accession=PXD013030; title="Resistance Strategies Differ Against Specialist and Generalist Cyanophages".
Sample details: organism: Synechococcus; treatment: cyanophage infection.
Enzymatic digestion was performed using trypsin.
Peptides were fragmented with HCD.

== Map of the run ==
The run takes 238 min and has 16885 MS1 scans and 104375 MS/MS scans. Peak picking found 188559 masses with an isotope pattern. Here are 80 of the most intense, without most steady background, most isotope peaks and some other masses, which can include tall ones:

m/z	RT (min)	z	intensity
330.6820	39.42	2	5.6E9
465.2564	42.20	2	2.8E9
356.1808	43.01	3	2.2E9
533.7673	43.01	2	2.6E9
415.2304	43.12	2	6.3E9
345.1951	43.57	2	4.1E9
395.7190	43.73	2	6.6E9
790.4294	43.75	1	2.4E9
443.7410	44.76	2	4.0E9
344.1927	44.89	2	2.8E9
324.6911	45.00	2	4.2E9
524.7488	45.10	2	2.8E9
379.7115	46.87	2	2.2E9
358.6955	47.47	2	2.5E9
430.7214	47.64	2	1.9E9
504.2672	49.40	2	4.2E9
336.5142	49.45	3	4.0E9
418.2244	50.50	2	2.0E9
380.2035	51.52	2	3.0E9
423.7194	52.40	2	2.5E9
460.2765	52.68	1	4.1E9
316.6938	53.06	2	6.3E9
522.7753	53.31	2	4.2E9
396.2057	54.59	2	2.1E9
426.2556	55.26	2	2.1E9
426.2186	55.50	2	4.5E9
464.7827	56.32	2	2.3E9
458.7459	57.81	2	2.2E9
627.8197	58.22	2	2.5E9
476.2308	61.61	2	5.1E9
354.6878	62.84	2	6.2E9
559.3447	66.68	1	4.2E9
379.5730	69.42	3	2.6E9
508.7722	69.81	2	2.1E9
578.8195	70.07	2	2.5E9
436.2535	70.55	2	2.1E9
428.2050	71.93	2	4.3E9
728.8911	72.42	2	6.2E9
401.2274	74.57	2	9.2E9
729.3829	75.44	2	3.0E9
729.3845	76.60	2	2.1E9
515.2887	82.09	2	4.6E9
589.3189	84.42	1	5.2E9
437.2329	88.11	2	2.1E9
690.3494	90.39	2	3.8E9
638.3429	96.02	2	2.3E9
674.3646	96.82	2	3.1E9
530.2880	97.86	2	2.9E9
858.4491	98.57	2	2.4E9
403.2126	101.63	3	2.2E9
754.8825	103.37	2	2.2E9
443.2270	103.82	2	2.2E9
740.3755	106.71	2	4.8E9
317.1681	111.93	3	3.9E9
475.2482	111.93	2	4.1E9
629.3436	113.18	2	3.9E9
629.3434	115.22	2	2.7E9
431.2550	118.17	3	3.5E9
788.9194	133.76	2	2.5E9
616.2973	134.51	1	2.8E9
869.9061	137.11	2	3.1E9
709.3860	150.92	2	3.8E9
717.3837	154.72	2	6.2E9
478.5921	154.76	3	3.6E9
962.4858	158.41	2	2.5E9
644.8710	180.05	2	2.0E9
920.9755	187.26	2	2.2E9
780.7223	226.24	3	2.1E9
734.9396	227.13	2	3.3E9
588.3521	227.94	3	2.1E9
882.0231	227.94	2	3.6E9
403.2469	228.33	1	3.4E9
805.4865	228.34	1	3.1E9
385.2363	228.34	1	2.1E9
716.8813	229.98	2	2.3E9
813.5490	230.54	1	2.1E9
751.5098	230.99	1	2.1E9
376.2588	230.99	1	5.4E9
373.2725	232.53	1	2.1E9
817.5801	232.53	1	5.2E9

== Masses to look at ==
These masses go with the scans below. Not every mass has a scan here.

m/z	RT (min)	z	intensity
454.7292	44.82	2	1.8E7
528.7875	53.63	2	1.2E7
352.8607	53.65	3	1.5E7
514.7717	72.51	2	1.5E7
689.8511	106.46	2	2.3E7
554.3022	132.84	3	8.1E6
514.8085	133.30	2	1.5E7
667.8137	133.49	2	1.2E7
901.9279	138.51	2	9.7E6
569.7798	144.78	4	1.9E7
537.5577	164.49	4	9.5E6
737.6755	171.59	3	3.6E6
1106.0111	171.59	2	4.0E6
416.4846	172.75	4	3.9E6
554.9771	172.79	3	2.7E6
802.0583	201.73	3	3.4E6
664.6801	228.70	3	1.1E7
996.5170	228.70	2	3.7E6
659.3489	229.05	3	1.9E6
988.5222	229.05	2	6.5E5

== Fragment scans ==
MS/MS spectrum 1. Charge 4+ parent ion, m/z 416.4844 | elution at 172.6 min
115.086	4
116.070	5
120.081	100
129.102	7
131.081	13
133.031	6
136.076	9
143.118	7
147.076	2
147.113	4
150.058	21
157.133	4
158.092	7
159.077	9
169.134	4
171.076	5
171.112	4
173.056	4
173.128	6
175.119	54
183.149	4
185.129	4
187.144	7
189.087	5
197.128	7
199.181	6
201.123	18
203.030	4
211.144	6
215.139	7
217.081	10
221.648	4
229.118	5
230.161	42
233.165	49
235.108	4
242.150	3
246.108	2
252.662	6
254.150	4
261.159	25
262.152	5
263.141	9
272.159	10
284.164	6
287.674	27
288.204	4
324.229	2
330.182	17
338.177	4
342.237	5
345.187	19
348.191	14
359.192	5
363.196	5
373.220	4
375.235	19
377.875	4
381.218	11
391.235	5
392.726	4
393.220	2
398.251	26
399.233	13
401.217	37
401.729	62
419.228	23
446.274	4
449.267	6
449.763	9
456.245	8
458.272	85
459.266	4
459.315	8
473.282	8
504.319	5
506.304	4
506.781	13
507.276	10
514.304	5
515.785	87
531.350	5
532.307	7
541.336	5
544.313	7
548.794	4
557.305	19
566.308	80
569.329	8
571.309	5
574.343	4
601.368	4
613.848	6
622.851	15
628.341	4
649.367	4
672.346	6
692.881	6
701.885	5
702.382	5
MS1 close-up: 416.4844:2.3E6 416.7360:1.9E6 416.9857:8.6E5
Proposed sequence: FISAITDLLDDKRR
Est. probability: 99%
Fragment matches: 120.081 (imm F); 131.081 (internal-SA-CO); 157.133 (internal-AI-CO); 158.092 (y1-NH3+); 159.077 (internal-SA); 173.128 (internal-IS-CO); 175.119 (y1+); 185.129 (internal-AI); 187.144 (internal-IT-CO); 189.087 (internal-TD-CO); 197.128 (internal-IT-H2O); 201.123 (internal-IS); 215.139 (internal-IT); 217.081 (internal-TD); 221.648 (y3-NH3++); 229.118 (internal-DL); 230.161 (y3++); 233.165 (a2+); 254.150 (internal-ISA-H2O); 261.159 (b2+); 272.159 (internal-ISA); 287.674 (y4++); 330.182 (b3-H2O+); 345.187 (y5++); 348.191 (b3+); 377.875 (y9+++); 391.235 (a4+); 392.726 (y6-H2O++); 393.220 (y6-NH3++); 401.217 (b4-H2O+); 401.729 (y6++); 419.228 (b4+); 449.267 (y7-H2O++); 449.763 (y7-NH3++); 458.272 (y7++); 459.315 (y3+); 504.319 (a5+); 506.781 (y8-H2O++); 507.276 (y8-NH3++); 514.304 (b5-H2O+); 515.785 (y8++); 532.307 (b5+); 566.308 (y9++); 574.343 (y4+); 613.848 (y10-H2O++); 622.851 (y10++); 649.367 (y11-H2O++); 672.346 (y5-NH3+); 692.881 (y12-H2O++); 701.885 (y12++); 702.382 (y12++ isotope)

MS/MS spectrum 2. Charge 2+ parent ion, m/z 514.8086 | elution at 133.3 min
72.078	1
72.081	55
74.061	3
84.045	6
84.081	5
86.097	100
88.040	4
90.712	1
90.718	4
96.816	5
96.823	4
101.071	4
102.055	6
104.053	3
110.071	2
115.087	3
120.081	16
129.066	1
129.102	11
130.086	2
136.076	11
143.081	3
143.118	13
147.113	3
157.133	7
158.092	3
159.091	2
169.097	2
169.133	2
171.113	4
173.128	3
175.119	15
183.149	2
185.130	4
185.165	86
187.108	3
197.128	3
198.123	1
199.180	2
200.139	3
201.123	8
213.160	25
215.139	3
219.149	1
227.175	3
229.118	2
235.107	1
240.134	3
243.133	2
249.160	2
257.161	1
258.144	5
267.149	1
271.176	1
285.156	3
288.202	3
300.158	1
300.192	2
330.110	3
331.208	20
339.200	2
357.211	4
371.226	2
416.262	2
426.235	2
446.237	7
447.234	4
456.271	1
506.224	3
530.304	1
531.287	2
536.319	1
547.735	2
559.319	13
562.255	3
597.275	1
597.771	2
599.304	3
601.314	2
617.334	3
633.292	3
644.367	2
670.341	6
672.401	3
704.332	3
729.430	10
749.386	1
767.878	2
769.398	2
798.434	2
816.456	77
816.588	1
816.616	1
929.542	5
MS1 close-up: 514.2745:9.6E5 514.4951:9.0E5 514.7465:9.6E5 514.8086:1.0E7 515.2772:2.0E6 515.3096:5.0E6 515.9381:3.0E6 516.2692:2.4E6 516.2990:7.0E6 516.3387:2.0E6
Proposed sequence: VISGLLDGVR
Est. probability: 99%
Fragment matches: 72.081 (imm V); 86.097 (imm L/I); 88.040 (imm D); 143.118 (internal-GL-CO); 158.092 (y1-NH3+); 171.113 (internal-GL); 173.128 (internal-IS-CO); 175.119 (y1+); 185.165 (a2+); 199.180 (internal-LL-CO); 201.123 (internal-IS); 213.160 (b2+); 227.175 (internal-LL); 229.118 (internal-LD); 240.134 (internal-ISG-H2O); 257.161 (y2-NH3+); 258.144 (internal-ISG); 300.192 (b3+); 331.208 (y3+); 339.200 (b4-H2O+); 357.211 (b4+); 371.226 (internal-ISGL); 446.237 (y4+); 456.271 (y9-H2O++); 559.319 (y5+); 672.401 (y6+); 729.430 (y7+); 816.456 (y8+); 929.542 (y9+)

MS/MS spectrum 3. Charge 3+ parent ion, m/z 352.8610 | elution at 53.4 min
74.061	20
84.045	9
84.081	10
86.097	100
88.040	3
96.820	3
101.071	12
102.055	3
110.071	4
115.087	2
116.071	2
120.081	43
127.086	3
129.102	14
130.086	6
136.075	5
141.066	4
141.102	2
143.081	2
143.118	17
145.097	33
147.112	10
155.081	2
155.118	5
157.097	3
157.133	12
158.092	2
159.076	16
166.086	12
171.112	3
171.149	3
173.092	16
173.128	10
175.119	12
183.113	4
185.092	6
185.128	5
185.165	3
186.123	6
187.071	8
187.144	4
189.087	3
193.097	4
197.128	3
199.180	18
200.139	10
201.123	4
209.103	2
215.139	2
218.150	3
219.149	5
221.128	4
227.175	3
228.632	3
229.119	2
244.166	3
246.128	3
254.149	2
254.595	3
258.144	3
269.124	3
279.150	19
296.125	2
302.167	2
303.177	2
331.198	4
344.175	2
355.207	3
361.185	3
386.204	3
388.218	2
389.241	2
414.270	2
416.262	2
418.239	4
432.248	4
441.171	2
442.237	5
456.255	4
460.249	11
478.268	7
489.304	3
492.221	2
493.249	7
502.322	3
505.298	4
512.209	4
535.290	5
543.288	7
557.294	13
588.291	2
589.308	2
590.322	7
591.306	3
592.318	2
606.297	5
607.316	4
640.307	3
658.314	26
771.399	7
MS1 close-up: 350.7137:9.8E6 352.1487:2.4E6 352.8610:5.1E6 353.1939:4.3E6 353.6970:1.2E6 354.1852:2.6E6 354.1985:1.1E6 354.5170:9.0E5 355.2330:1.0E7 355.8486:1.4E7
Proposed sequence: TALIDTSHAK
Est. probability: 99%
Fragment matches: 74.061 (y1++); 84.081 (imm K-NH3); 86.097 (imm L/I); 88.040 (imm D); 110.071 (imm H); 129.102 (y1-H2O+); 130.086 (y1-NH3+); 145.097 (a2+); 147.112 (y1+); 155.081 (b2-H2O+); 173.092 (b2+); 200.139 (y2-H2O+); 201.123 (y2-NH3+); 218.150 (y2+); 355.207 (y3+); 386.204 (y7++); 441.171 (internal-DTSH); 442.237 (y4+); 478.268 (y9++); 543.288 (y5+); 640.307 (y6-H2O+); 658.314 (y6+); 771.399 (y7+)

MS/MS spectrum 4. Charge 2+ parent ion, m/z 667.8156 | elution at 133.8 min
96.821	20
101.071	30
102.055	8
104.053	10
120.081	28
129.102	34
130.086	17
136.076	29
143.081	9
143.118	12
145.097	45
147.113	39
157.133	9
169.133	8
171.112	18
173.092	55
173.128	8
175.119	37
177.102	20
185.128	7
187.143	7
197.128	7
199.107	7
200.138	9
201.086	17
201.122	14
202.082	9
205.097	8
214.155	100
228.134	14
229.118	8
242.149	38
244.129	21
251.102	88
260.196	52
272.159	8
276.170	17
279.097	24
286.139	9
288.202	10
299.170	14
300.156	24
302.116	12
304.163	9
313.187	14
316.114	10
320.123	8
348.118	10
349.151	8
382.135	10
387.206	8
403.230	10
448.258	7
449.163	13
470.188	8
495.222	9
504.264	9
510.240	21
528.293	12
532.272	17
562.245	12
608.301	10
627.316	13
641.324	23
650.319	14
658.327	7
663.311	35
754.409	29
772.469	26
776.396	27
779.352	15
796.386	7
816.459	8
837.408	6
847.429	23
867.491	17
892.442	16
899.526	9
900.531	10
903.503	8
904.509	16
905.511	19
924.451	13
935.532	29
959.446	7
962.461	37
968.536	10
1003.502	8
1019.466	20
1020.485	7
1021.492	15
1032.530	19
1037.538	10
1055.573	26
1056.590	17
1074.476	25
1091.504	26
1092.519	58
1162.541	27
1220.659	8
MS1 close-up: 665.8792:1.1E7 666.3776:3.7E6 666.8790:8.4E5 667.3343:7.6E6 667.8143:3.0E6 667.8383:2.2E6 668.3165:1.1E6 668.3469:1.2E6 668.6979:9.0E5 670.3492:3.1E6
Proposed sequence: TAAEDALMEVER
Est. probability: 99%
Fragment matches: 102.055 (imm E); 104.053 (imm M); 145.097 (a2+); 173.092 (b2+); 175.119 (y1+); 244.129 (b3+); 300.156 (internal-DAL); 304.163 (y2+); 316.114 (internal-AED); 403.230 (y3+); 470.188 (b5-H2O+); 532.272 (y4+); 663.311 (y5+); 776.396 (y6+); 847.429 (y7+); 962.461 (y8+); 1074.476 (y9-NH3+); 1091.504 (y9+); 1162.541 (y10+)

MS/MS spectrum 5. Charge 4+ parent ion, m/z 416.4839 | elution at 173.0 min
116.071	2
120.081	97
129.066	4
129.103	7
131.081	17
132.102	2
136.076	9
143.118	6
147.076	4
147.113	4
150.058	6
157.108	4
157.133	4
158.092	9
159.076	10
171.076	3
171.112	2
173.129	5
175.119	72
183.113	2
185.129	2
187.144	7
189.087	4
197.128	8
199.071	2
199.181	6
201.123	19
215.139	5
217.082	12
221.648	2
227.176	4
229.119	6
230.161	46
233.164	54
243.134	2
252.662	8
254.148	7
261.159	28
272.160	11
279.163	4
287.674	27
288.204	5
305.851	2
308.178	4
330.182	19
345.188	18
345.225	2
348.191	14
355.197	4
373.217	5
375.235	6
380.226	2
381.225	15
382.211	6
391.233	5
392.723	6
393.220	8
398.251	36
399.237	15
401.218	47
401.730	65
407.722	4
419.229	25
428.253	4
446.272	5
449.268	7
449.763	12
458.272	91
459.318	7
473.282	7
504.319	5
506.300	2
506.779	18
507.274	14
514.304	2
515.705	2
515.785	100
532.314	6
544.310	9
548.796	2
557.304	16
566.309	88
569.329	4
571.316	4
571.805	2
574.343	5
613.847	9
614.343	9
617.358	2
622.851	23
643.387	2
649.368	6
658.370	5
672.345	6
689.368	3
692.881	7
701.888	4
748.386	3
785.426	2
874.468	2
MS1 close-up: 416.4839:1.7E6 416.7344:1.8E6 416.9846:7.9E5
The same precursor as scan 1 and at about the same time. Shared peaks include scan 1's y4++, y5++, y6++, y7++, y8++, y9++, y10++ and y12++.
Proposed sequence: FISAITDLLDDKRR
Est. probability: 99%
Fragment matches: 120.081 (imm F); 131.081 (internal-SA-CO); 157.108 (y1-H2O+); 157.133 (internal-AI-CO); 158.092 (y1-NH3+); 159.076 (internal-SA); 173.129 (internal-IS-CO); 175.119 (y1+); 183.113 (internal-IS-H2O); 185.129 (internal-AI); 187.144 (internal-IT-CO); 189.087 (internal-TD-CO); 197.128 (internal-IT-H2O); 199.071 (internal-TD-H2O); 199.181 (internal-LL-CO); 201.123 (internal-IS); 215.139 (internal-IT); 217.082 (internal-TD); 221.648 (y3-NH3++); 227.176 (internal-LL); 229.119 (internal-DL); 230.161 (y3++); 233.164 (a2+); 254.148 (internal-ISA-H2O); 261.159 (b2+); 272.160 (internal-ISA); 279.163 (y4-NH3++); 287.674 (y4++); 305.851 (y7+++); 330.182 (b3-H2O+); 345.188 (y5++); 348.191 (b3+); 391.233 (a4+); 392.723 (y6-H2O++); 393.220 (y6-NH3++); 401.218 (b4-H2O+); 401.730 (y6++); 419.229 (b4+); 449.268 (y7-H2O++); 449.763 (y7-NH3++); 458.272 (y7++); 459.318 (y3+); 504.319 (a5+); 506.779 (y8-H2O++); 507.274 (y8-NH3++); 514.304 (b5-H2O+); 515.785 (y8++); 532.314 (b5+); 566.309 (y9++); 574.343 (y4+); 613.847 (y10-H2O++); 614.343 (y10-NH3++); 622.851 (y10++); 649.368 (y11-H2O++); 658.370 (y11++); 672.345 (y5-NH3+); 689.368 (y5+); 692.881 (y12-H2O++); 701.888 (y12++); 748.386 (b7+); 785.426 (y6-NH3+)

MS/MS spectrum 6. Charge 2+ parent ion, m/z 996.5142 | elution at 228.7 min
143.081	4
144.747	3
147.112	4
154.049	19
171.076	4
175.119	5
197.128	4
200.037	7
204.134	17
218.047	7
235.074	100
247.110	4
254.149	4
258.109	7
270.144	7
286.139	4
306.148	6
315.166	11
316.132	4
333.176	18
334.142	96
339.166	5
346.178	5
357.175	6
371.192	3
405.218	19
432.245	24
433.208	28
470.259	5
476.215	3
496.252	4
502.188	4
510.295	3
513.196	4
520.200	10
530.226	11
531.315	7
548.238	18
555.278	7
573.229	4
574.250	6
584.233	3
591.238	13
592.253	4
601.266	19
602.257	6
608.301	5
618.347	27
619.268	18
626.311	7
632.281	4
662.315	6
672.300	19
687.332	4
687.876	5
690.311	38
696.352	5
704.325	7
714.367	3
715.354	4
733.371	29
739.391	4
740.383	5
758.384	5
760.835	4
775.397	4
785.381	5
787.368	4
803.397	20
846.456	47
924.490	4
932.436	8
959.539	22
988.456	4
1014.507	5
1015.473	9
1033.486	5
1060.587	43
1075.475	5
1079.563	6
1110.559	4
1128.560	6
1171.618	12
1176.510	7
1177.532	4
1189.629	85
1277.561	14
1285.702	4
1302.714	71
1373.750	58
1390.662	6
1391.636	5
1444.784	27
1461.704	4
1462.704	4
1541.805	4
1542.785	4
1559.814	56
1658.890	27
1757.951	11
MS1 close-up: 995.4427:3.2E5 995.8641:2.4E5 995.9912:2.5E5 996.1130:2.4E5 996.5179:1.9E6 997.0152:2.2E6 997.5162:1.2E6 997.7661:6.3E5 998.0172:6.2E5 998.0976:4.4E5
Proposed sequence: SM(+15.99)VVDAAIETIIDSVVEGK
Est. probability: 99%
Fragment matches: 143.081 (internal-AA); 147.112 (y1+); 171.076 (b2-CH4SO+); 204.134 (y2+); 235.074 (b2+); 247.110 (internal-M(+15.99)V); 258.109 (internal-DAA); 270.144 (b3-CH4SO+); 286.139 (internal-VDA); 306.148 (a3+); 315.166 (y3-H2O+); 316.132 (b3-H2O+); 333.176 (y3+); 334.142 (b3+); 346.178 (internal-M(+15.99)VV); 357.175 (internal-VDAA); 371.192 (internal-DAAI); 405.218 (a4+); 432.245 (y4+); 433.208 (b4+); 530.226 (b5-H2O+); 531.315 (y5+); 548.238 (b5+); 555.278 (b6-CH4SO+); 601.266 (b6-H2O+); 618.347 (y6+); 626.311 (b7-CH4SO+); 662.315 (a7+); 672.300 (b7-H2O+); 690.311 (b7+); 733.371 (y7+); 775.397 (a8+); 785.381 (b8-H2O+); 803.397 (b8+); 846.456 (y8+); 932.436 (b9+); 959.539 (y9+); 1015.473 (b10-H2O+); 1033.486 (b10+); 1060.587 (y10+); 1128.560 (b11-H2O+); 1171.618 (y11-H2O+); 1189.629 (y11+); 1302.714 (y12+); 1373.750 (y13+); 1444.784 (y14+); 1461.704 (b14+); 1462.704 (b14+ isotope); 1541.805 (y15-H2O+); 1559.814 (y15+); 1658.890 (y16+); 1757.951 (y17+)

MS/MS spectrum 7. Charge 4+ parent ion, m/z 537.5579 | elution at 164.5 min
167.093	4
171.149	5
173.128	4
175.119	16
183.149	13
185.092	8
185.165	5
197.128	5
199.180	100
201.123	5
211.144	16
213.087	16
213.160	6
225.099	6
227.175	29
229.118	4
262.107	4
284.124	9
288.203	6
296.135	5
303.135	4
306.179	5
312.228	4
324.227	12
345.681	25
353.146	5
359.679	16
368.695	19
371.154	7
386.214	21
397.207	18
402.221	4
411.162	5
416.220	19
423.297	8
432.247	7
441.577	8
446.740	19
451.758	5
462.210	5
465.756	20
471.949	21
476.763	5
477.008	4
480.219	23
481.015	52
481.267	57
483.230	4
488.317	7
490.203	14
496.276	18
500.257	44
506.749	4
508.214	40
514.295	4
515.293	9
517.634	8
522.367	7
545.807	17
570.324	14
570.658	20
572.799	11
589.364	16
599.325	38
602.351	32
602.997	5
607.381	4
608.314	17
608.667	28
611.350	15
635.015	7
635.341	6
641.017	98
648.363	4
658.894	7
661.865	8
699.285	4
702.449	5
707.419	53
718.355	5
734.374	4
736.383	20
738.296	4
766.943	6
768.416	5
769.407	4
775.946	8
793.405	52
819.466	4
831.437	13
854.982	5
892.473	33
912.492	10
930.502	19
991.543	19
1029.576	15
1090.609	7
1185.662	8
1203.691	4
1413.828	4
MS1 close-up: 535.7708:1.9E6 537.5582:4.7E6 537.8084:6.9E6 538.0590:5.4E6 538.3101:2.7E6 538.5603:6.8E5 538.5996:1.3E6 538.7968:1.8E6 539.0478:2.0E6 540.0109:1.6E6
Proposed sequence: LLPDASHPLLVVVGHVNPNR
Est. probability: 99%
Fragment matches: 175.119 (y1+); 183.149 (internal-LP-CO); 185.092 (internal-PD-CO); 185.165 (internal-LV-CO); 199.180 (a2+); 211.144 (internal-LP); 213.087 (internal-PD); 213.160 (internal-LV); 225.099 (internal-SH); 227.175 (b2+); 284.124 (internal-PDA); 296.135 (internal-ASH); 312.228 (internal-LVV); 324.227 (b3+); 368.695 (y6++); 371.154 (internal-PDAS); 386.214 (y3+); 397.207 (y7++); 411.162 (internal-DASH); 416.220 (b8++); 423.297 (internal-PLLV); 446.740 (y8++); 471.949 (y13+++); 481.015 (y18++++); 481.267 (y18++++ isotope); 483.230 (y4-NH3+); 496.276 (y9++); 500.257 (y4+); 508.214 (internal-PDASH); 517.634 (y14+++); 522.367 (internal-PLLVV); 545.807 (y10++); 570.324 (y16+++); 570.658 (y16+++ isotope); 599.325 (y5+); 602.351 (y11++); 608.667 (y17+++); 641.017 (y18+++); 658.894 (y12++); 707.419 (y13++); 736.383 (y6+); 775.946 (y14++); 793.405 (y7+); 819.466 (y15++); 831.437 (b8+); 854.982 (y16++); 892.473 (y8+); 912.492 (y17++); 991.543 (y9+); 1090.609 (y10+); 1203.691 (y11+); 1413.828 (y13+)

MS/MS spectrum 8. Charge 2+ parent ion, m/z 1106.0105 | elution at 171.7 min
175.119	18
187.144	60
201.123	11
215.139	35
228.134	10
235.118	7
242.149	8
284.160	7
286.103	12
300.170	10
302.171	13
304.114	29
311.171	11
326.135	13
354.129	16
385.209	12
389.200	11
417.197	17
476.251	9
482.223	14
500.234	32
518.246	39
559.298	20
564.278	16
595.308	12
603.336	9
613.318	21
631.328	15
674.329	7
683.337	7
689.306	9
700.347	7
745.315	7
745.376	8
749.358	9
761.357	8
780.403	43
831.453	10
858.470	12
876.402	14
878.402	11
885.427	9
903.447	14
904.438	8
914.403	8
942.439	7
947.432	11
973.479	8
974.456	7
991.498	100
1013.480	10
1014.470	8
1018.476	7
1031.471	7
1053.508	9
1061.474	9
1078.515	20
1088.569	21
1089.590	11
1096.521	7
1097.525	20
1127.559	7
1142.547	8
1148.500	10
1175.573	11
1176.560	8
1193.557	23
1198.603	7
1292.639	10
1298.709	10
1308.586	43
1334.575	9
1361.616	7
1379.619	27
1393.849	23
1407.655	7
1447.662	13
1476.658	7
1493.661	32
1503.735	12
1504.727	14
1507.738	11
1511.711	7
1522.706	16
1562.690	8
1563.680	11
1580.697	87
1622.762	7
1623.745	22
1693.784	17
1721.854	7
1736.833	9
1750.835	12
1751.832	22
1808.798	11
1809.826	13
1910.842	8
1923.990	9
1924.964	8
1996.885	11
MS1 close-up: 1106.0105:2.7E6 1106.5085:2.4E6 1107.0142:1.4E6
Proposed sequence: TISTDISNADSDPNPHIWLD
Est. probability: 99%
Fragment matches: 187.144 (a2+); 201.123 (internal-IS); 215.139 (b2+); 235.118 (internal-PH); 284.160 (b3-H2O+); 286.103 (internal-STD-H2O); 300.170 (internal-IW); 302.171 (b3+); 304.114 (internal-STD); 385.209 (b4-H2O+); 417.197 (internal-ISTD); 500.234 (b5-H2O+); 518.246 (b5+); 559.298 (internal-PNPHI); 603.336 (a6+); 613.318 (b6-H2O+); 631.328 (b6+); 700.347 (b7-H2O+); 745.376 (internal-PNPHIW); 780.403 (y6+); 885.427 (b9-H2O+); 903.447 (b9+); 973.479 (y8-H2O+); 991.498 (y8+); 1018.476 (b10+); 1193.557 (y10+); 1308.586 (y11+); 1361.616 (y12-H2O+); 1379.619 (y12+); 1493.661 (y13+); 1562.690 (y14-H2O+); 1563.680 (y14-NH3+); 1580.697 (y14+); 1693.784 (y15+); 1808.798 (y16+); 1996.885 (y18+)

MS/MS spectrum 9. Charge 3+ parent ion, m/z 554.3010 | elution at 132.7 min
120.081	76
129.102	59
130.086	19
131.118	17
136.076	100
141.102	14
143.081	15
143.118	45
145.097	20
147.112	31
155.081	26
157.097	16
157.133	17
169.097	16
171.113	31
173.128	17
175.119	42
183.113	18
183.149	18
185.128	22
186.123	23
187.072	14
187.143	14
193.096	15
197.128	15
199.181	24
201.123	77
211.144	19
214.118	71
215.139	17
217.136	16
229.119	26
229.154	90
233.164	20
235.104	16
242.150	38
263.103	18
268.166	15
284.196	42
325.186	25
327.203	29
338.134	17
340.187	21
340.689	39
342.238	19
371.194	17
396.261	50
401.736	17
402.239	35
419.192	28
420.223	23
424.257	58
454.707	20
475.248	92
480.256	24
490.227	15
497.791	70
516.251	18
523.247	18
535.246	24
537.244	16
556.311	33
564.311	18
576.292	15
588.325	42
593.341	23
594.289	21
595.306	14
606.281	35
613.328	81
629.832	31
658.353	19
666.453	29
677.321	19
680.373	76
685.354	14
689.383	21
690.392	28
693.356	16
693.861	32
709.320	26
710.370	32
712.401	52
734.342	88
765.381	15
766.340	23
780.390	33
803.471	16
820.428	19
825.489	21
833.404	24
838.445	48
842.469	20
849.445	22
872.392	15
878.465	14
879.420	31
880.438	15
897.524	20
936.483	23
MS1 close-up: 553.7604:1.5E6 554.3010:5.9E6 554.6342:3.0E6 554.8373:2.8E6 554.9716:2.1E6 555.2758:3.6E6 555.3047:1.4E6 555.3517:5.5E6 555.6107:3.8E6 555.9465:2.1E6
Proposed sequence: LQEPELLGTPADHLK
Est. probability: 90%
Fragment matches: 129.102 (y1-H2O+); 130.086 (y1-NH3+); 147.112 (y1+); 242.150 (b2+); 340.689 (y6++); 371.194 (b3+); 588.325 (y11-H2O++); 680.373 (y6+); 710.370 (b6+); 820.428 (y8-H2O+); 838.445 (y8+)

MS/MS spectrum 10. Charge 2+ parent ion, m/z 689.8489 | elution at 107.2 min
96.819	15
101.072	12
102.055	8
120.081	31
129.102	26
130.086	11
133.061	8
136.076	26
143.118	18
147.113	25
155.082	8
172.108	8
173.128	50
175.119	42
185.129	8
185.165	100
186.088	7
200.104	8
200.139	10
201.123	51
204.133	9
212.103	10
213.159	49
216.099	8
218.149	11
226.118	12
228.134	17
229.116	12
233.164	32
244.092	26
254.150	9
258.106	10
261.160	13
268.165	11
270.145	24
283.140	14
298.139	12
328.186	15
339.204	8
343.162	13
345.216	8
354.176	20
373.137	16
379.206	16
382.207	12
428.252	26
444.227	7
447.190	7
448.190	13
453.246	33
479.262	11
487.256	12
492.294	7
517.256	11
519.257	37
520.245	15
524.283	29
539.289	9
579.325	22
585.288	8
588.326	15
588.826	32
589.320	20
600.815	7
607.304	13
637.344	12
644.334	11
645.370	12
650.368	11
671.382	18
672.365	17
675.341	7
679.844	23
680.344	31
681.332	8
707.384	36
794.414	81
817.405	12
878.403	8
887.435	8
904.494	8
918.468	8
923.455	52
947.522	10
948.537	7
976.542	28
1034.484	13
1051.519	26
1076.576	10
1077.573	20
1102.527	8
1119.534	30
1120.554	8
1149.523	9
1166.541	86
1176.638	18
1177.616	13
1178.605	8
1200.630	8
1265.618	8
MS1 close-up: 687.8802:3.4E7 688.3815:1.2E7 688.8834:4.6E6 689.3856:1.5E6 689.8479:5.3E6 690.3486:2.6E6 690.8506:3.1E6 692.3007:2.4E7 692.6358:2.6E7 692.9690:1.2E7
Proposed sequence: IVDQESGASLGFR
Est. probability: 99%
Fragment matches: 101.072 (imm Q); 102.055 (imm E); 120.081 (imm F); 175.119 (y1+); 185.165 (a2+); 213.159 (b2+); 216.099 (internal-SGA); 328.186 (b3+); 343.162 (internal-VDQ); 373.137 (internal-DQE); 379.206 (y3+); 492.294 (y4+); 517.256 (y10-H2O++); 579.325 (y5+); 585.288 (b5+); 650.368 (y6+); 681.332 (parent-NH3++); 707.384 (y7+); 794.414 (y8+); 923.455 (y9+); 1034.484 (y10-NH3+); 1051.519 (y10+); 1149.523 (y11-NH3+); 1166.541 (y11+); 1265.618 (y12+)

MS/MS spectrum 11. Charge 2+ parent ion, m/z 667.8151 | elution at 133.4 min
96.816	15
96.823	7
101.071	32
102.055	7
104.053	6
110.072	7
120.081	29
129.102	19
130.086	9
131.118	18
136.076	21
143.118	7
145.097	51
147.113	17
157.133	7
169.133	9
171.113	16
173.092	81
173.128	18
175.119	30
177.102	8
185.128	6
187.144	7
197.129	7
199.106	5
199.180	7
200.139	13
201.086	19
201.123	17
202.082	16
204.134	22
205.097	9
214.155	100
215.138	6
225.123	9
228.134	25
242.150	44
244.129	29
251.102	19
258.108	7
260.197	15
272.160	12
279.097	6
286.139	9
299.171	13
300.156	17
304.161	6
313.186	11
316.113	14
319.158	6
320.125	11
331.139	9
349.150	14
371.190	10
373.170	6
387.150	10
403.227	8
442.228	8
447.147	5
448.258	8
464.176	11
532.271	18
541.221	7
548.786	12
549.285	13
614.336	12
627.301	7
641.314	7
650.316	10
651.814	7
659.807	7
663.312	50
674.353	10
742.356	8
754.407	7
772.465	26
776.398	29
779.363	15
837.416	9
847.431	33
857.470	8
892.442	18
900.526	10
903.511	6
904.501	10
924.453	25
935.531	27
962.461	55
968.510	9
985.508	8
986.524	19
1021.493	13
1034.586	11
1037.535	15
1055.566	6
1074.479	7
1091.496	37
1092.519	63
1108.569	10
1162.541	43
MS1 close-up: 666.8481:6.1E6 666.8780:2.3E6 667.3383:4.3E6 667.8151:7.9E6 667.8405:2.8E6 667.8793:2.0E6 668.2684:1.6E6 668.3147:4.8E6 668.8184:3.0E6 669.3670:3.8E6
Same precursor as scan 4 and at about the same time. Recurring here: scan 4's y3+, y4+, y5+, y6+, y7+, y8+, y9+ and y10+.
Proposed sequence: TAAEDALMEVER
Est. probability: 99%
Fragment matches: 102.055 (imm E); 104.053 (imm M); 145.097 (a2+); 173.092 (b2+); 175.119 (y1+); 244.129 (b3+); 300.156 (internal-DAL); 304.161 (y2+); 316.113 (internal-AED); 373.170 (b4+); 387.150 (internal-AAED); 403.227 (y3+); 532.271 (y4+); 541.221 (b6-H2O+); 663.312 (y5+); 776.398 (y6+); 847.431 (y7+); 962.461 (y8+); 1074.479 (y9-NH3+); 1091.496 (y9+); 1162.541 (y10+)

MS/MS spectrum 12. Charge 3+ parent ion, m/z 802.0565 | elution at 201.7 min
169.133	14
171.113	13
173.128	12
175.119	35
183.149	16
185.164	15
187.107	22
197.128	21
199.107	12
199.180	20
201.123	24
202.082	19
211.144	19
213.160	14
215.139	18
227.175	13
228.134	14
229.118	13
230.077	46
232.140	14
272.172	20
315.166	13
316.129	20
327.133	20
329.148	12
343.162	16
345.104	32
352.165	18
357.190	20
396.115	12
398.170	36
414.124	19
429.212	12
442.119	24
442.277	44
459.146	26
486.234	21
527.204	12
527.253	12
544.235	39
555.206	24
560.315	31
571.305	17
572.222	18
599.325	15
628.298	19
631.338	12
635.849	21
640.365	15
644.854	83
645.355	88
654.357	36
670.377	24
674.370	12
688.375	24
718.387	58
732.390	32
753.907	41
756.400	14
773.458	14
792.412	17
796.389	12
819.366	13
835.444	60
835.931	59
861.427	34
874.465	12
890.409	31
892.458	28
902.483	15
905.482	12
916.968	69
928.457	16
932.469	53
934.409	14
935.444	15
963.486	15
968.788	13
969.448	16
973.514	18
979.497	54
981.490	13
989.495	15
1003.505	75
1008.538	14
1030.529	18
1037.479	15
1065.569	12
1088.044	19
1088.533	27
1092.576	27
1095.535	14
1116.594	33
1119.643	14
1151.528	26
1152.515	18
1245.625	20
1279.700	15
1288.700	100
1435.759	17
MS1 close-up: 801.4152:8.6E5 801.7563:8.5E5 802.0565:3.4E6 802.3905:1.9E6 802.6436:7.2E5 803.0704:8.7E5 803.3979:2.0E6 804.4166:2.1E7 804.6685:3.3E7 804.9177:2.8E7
Proposed sequence: (+57.02)-GDDGGLYYAFPVLSHTPDGLPR
Est. probability: 45%
Other candidates: GD(+57.02)DGGLYYAFPVLSHTPDGLPR (confidence 25%)
Fragment matches under the best match: 175.119 (y1+); 202.082 (a2+); 228.134 (internal-GGL); 230.077 (b2+); 272.172 (y2+); 343.162 (internal-DGGL); 345.104 (b3+); 398.170 (internal-YYA); 442.277 (y4+); 459.146 (b5+); 635.849 (y12-H2O++); 644.854 (y12++); 645.355 (y12++ isotope); 654.357 (y6+); 718.387 (y13++); 753.907 (y14++); 796.389 (parent-NH3+++); 835.444 (y15++); 892.458 (y8+); 916.968 (y16++); 973.514 (y17++); 979.497 (y9+); 1030.529 (y19++); 1088.044 (y20++); 1092.576 (y10+); 1288.700 (y12+); 1435.759 (y13+)

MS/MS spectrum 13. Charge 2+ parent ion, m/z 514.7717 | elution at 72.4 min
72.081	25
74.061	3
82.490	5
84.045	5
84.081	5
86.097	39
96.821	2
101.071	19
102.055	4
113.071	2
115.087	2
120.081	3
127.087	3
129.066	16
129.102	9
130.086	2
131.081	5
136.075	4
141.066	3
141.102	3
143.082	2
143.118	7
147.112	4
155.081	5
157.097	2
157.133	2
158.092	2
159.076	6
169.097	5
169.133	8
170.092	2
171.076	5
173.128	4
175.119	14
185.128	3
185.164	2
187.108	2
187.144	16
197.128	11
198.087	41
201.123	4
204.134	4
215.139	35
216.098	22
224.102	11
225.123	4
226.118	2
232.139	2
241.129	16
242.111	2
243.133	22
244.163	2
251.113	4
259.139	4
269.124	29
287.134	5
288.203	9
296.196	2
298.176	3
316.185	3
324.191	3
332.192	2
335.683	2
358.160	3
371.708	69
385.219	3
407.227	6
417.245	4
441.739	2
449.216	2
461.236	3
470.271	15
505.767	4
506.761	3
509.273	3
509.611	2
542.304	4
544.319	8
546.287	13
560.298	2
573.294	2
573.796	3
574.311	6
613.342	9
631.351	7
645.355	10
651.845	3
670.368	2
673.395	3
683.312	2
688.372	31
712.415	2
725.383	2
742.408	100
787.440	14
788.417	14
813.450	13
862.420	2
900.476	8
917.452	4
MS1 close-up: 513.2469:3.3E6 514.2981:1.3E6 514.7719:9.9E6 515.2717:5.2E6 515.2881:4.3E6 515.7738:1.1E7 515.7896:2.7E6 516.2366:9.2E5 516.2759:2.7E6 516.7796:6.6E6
Proposed sequence: GASAPVEELR
Est. probability: 99%
Fragment matches: 72.081 (imm V); 84.045 (imm E-H2O); 86.097 (imm L/I); 101.071 (a2+); 102.055 (imm E); 129.066 (b2+); 131.081 (internal-AS-CO); 141.066 (internal-AS-H2O); 141.102 (internal-AP-CO); 158.092 (y1-NH3+); 159.076 (internal-AS); 169.097 (internal-AP); 169.133 (internal-PV-CO); 175.119 (y1+); 197.128 (internal-PV); 198.087 (b3-H2O+); 215.139 (internal-EL-CO); 216.098 (b3+); 225.123 (internal-EL-H2O); 243.133 (internal-EL); 259.139 (a4+); 269.124 (b4-H2O+); 287.134 (b4+); 288.203 (y2+); 358.160 (internal-VEE); 371.708 (y6++); 407.227 (y7++); 417.245 (y3+); 441.739 (y8-H2O++); 505.767 (parent-H2O++); 546.287 (y4+); 645.355 (y5+); 725.383 (y6-NH3+); 742.408 (y6+); 813.450 (y7+); 900.476 (y8+)

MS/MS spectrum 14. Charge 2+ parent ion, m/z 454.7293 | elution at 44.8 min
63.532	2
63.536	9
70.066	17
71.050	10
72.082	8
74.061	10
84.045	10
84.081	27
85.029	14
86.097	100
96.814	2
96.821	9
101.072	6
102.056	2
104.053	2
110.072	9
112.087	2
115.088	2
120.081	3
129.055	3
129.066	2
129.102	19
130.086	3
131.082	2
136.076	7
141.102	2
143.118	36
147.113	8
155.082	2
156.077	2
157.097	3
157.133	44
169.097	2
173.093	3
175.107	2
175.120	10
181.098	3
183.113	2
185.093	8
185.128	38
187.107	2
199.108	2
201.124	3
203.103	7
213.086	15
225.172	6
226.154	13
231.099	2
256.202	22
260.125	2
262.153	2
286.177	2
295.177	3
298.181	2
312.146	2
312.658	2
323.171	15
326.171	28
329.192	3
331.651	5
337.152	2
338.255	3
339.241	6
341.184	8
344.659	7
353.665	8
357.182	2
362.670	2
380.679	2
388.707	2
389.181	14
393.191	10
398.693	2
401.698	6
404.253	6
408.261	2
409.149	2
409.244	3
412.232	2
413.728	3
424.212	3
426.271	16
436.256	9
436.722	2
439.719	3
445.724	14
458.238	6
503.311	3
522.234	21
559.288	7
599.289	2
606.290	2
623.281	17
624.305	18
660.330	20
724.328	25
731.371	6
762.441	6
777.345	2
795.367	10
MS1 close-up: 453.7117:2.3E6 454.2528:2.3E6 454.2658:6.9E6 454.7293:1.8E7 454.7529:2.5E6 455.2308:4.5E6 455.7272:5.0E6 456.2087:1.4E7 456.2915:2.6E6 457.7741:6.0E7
Proposed sequence: unassigned

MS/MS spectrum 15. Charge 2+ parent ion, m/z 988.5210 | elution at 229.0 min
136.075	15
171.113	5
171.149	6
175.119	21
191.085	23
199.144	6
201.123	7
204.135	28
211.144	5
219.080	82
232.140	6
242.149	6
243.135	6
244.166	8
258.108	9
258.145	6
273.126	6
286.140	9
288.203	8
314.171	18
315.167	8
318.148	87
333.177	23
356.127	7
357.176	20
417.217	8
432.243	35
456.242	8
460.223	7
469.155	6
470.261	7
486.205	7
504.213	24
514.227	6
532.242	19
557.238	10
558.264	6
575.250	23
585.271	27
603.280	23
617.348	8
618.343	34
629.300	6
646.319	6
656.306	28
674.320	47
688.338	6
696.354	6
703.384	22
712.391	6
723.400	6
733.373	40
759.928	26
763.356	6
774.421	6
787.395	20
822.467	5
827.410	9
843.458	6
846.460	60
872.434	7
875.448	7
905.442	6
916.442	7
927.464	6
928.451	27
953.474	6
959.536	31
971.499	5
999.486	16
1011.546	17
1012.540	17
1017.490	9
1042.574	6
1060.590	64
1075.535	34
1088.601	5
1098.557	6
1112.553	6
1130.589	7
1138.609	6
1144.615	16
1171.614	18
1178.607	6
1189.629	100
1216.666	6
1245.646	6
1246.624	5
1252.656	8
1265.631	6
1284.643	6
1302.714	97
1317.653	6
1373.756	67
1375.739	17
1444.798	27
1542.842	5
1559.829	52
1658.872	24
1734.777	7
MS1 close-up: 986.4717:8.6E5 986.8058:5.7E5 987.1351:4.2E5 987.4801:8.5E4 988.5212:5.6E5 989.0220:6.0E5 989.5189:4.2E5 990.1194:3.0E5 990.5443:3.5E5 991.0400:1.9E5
Against scan 6, the neutral mass is about 15.99 Da lighter. Shared peaks include that scan's y9+, y10+, y11+, y12+, y13+, y14+, y15+ and y16+. Shifted by that mass: that scan's b3+ to 318.148, b4+ to 417.217, b5+ to 532.242, b7+ to 674.320, b8+ to 787.395.
Proposed sequence: SMVVDAAIETIIDSVVEGK
Est. probability: 99%
Fragment matches: 171.149 (internal-VV-CO); 191.085 (a2+); 199.144 (internal-VV); 204.135 (y2+); 219.080 (b2+); 243.135 (internal-IE); 258.108 (internal-DAA); 286.140 (internal-VDA); 314.171 (internal-VVD); 315.167 (y3-H2O+); 318.148 (b3+); 333.177 (y3+); 357.176 (internal-VDAA); 417.217 (b4+); 432.243 (y4+); 514.227 (b5-H2O+); 532.242 (b5+); 585.271 (b6-H2O+); 603.280 (b6+); 618.343 (y6+); 646.319 (a7+); 656.306 (b7-H2O+); 674.320 (b7+); 733.373 (y7+); 787.395 (b8+); 846.460 (y8+); 916.442 (b9+); 959.536 (y9+); 999.486 (b10-H2O+); 1017.490 (b10+); 1042.574 (y10-H2O+); 1060.590 (y10+); 1112.553 (b11-H2O+); 1130.589 (b11+); 1171.614 (y11-H2O+); 1189.629 (y11+); 1302.714 (y12+); 1373.756 (y13+); 1444.798 (y14+); 1559.829 (y15+); 1658.872 (y16+)

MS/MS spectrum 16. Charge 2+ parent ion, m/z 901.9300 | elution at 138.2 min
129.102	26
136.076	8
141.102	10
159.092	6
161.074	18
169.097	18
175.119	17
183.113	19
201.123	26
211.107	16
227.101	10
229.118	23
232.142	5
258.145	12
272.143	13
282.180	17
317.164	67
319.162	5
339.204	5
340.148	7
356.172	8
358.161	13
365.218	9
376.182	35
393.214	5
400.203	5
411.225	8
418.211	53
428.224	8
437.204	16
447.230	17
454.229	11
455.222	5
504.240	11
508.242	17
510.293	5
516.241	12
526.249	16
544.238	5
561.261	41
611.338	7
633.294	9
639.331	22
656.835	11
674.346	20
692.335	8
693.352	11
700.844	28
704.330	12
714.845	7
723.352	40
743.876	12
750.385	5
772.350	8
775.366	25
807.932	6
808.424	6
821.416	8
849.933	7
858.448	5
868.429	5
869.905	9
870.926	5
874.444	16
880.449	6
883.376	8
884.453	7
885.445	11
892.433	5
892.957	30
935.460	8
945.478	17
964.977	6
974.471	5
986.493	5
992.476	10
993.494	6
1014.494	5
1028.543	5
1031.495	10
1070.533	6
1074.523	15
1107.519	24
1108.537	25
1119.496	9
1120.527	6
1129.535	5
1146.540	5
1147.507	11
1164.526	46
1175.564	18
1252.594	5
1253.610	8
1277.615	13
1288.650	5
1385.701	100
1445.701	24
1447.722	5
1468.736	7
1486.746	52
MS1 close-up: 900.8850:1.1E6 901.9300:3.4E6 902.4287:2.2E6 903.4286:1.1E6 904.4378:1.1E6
Proposed sequence: SVFP(+15.99)NLDRHM(+15.99)AAAEGR
Est. probability: 35%
Fragment matches: 169.097 (b2-H2O+); 175.119 (y1+); 232.142 (y2+); 447.230 (b4+); 544.238 (b5-NH3+); 561.261 (b5+); 674.346 (b6+); 772.350 (b7-NH3+); 945.478 (b8+); 1014.494 (y9+); 1129.535 (y10+)

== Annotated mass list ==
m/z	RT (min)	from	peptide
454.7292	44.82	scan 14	not assigned
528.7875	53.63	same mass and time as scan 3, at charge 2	TALIDTSHAK
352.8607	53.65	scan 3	TALIDTSHAK
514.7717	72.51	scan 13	GASAPVEELR
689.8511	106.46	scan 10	IVDQESGASLGFR
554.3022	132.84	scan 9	LQEPELLGTPADHLK
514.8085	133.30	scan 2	VISGLLDGVR
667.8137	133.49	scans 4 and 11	TAAEDALMEVER
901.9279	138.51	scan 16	SVFP(+15.99)NLDRHM(+15.99)AAAEGR (only a guess)
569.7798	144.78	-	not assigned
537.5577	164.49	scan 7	LLPDASHPLLVVVGHVNPNR
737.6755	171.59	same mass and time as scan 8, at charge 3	TISTDISNADSDPNPHIWLD
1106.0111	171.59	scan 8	TISTDISNADSDPNPHIWLD
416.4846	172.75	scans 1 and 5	FISAITDLLDDKRR
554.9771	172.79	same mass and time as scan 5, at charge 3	FISAITDLLDDKRR
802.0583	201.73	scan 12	(+57.02)-GDDGGLYYAFPVLSHTPDGLPR (only a guess)
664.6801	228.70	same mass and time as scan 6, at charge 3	SM(+15.99)VVDAAIETIIDSVVEGK
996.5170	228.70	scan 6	SM(+15.99)VVDAAIETIIDSVVEGK
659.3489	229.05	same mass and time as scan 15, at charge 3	SMVVDAAIETIIDSVVEGK
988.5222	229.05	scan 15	SMVVDAAIETIIDSVVEGK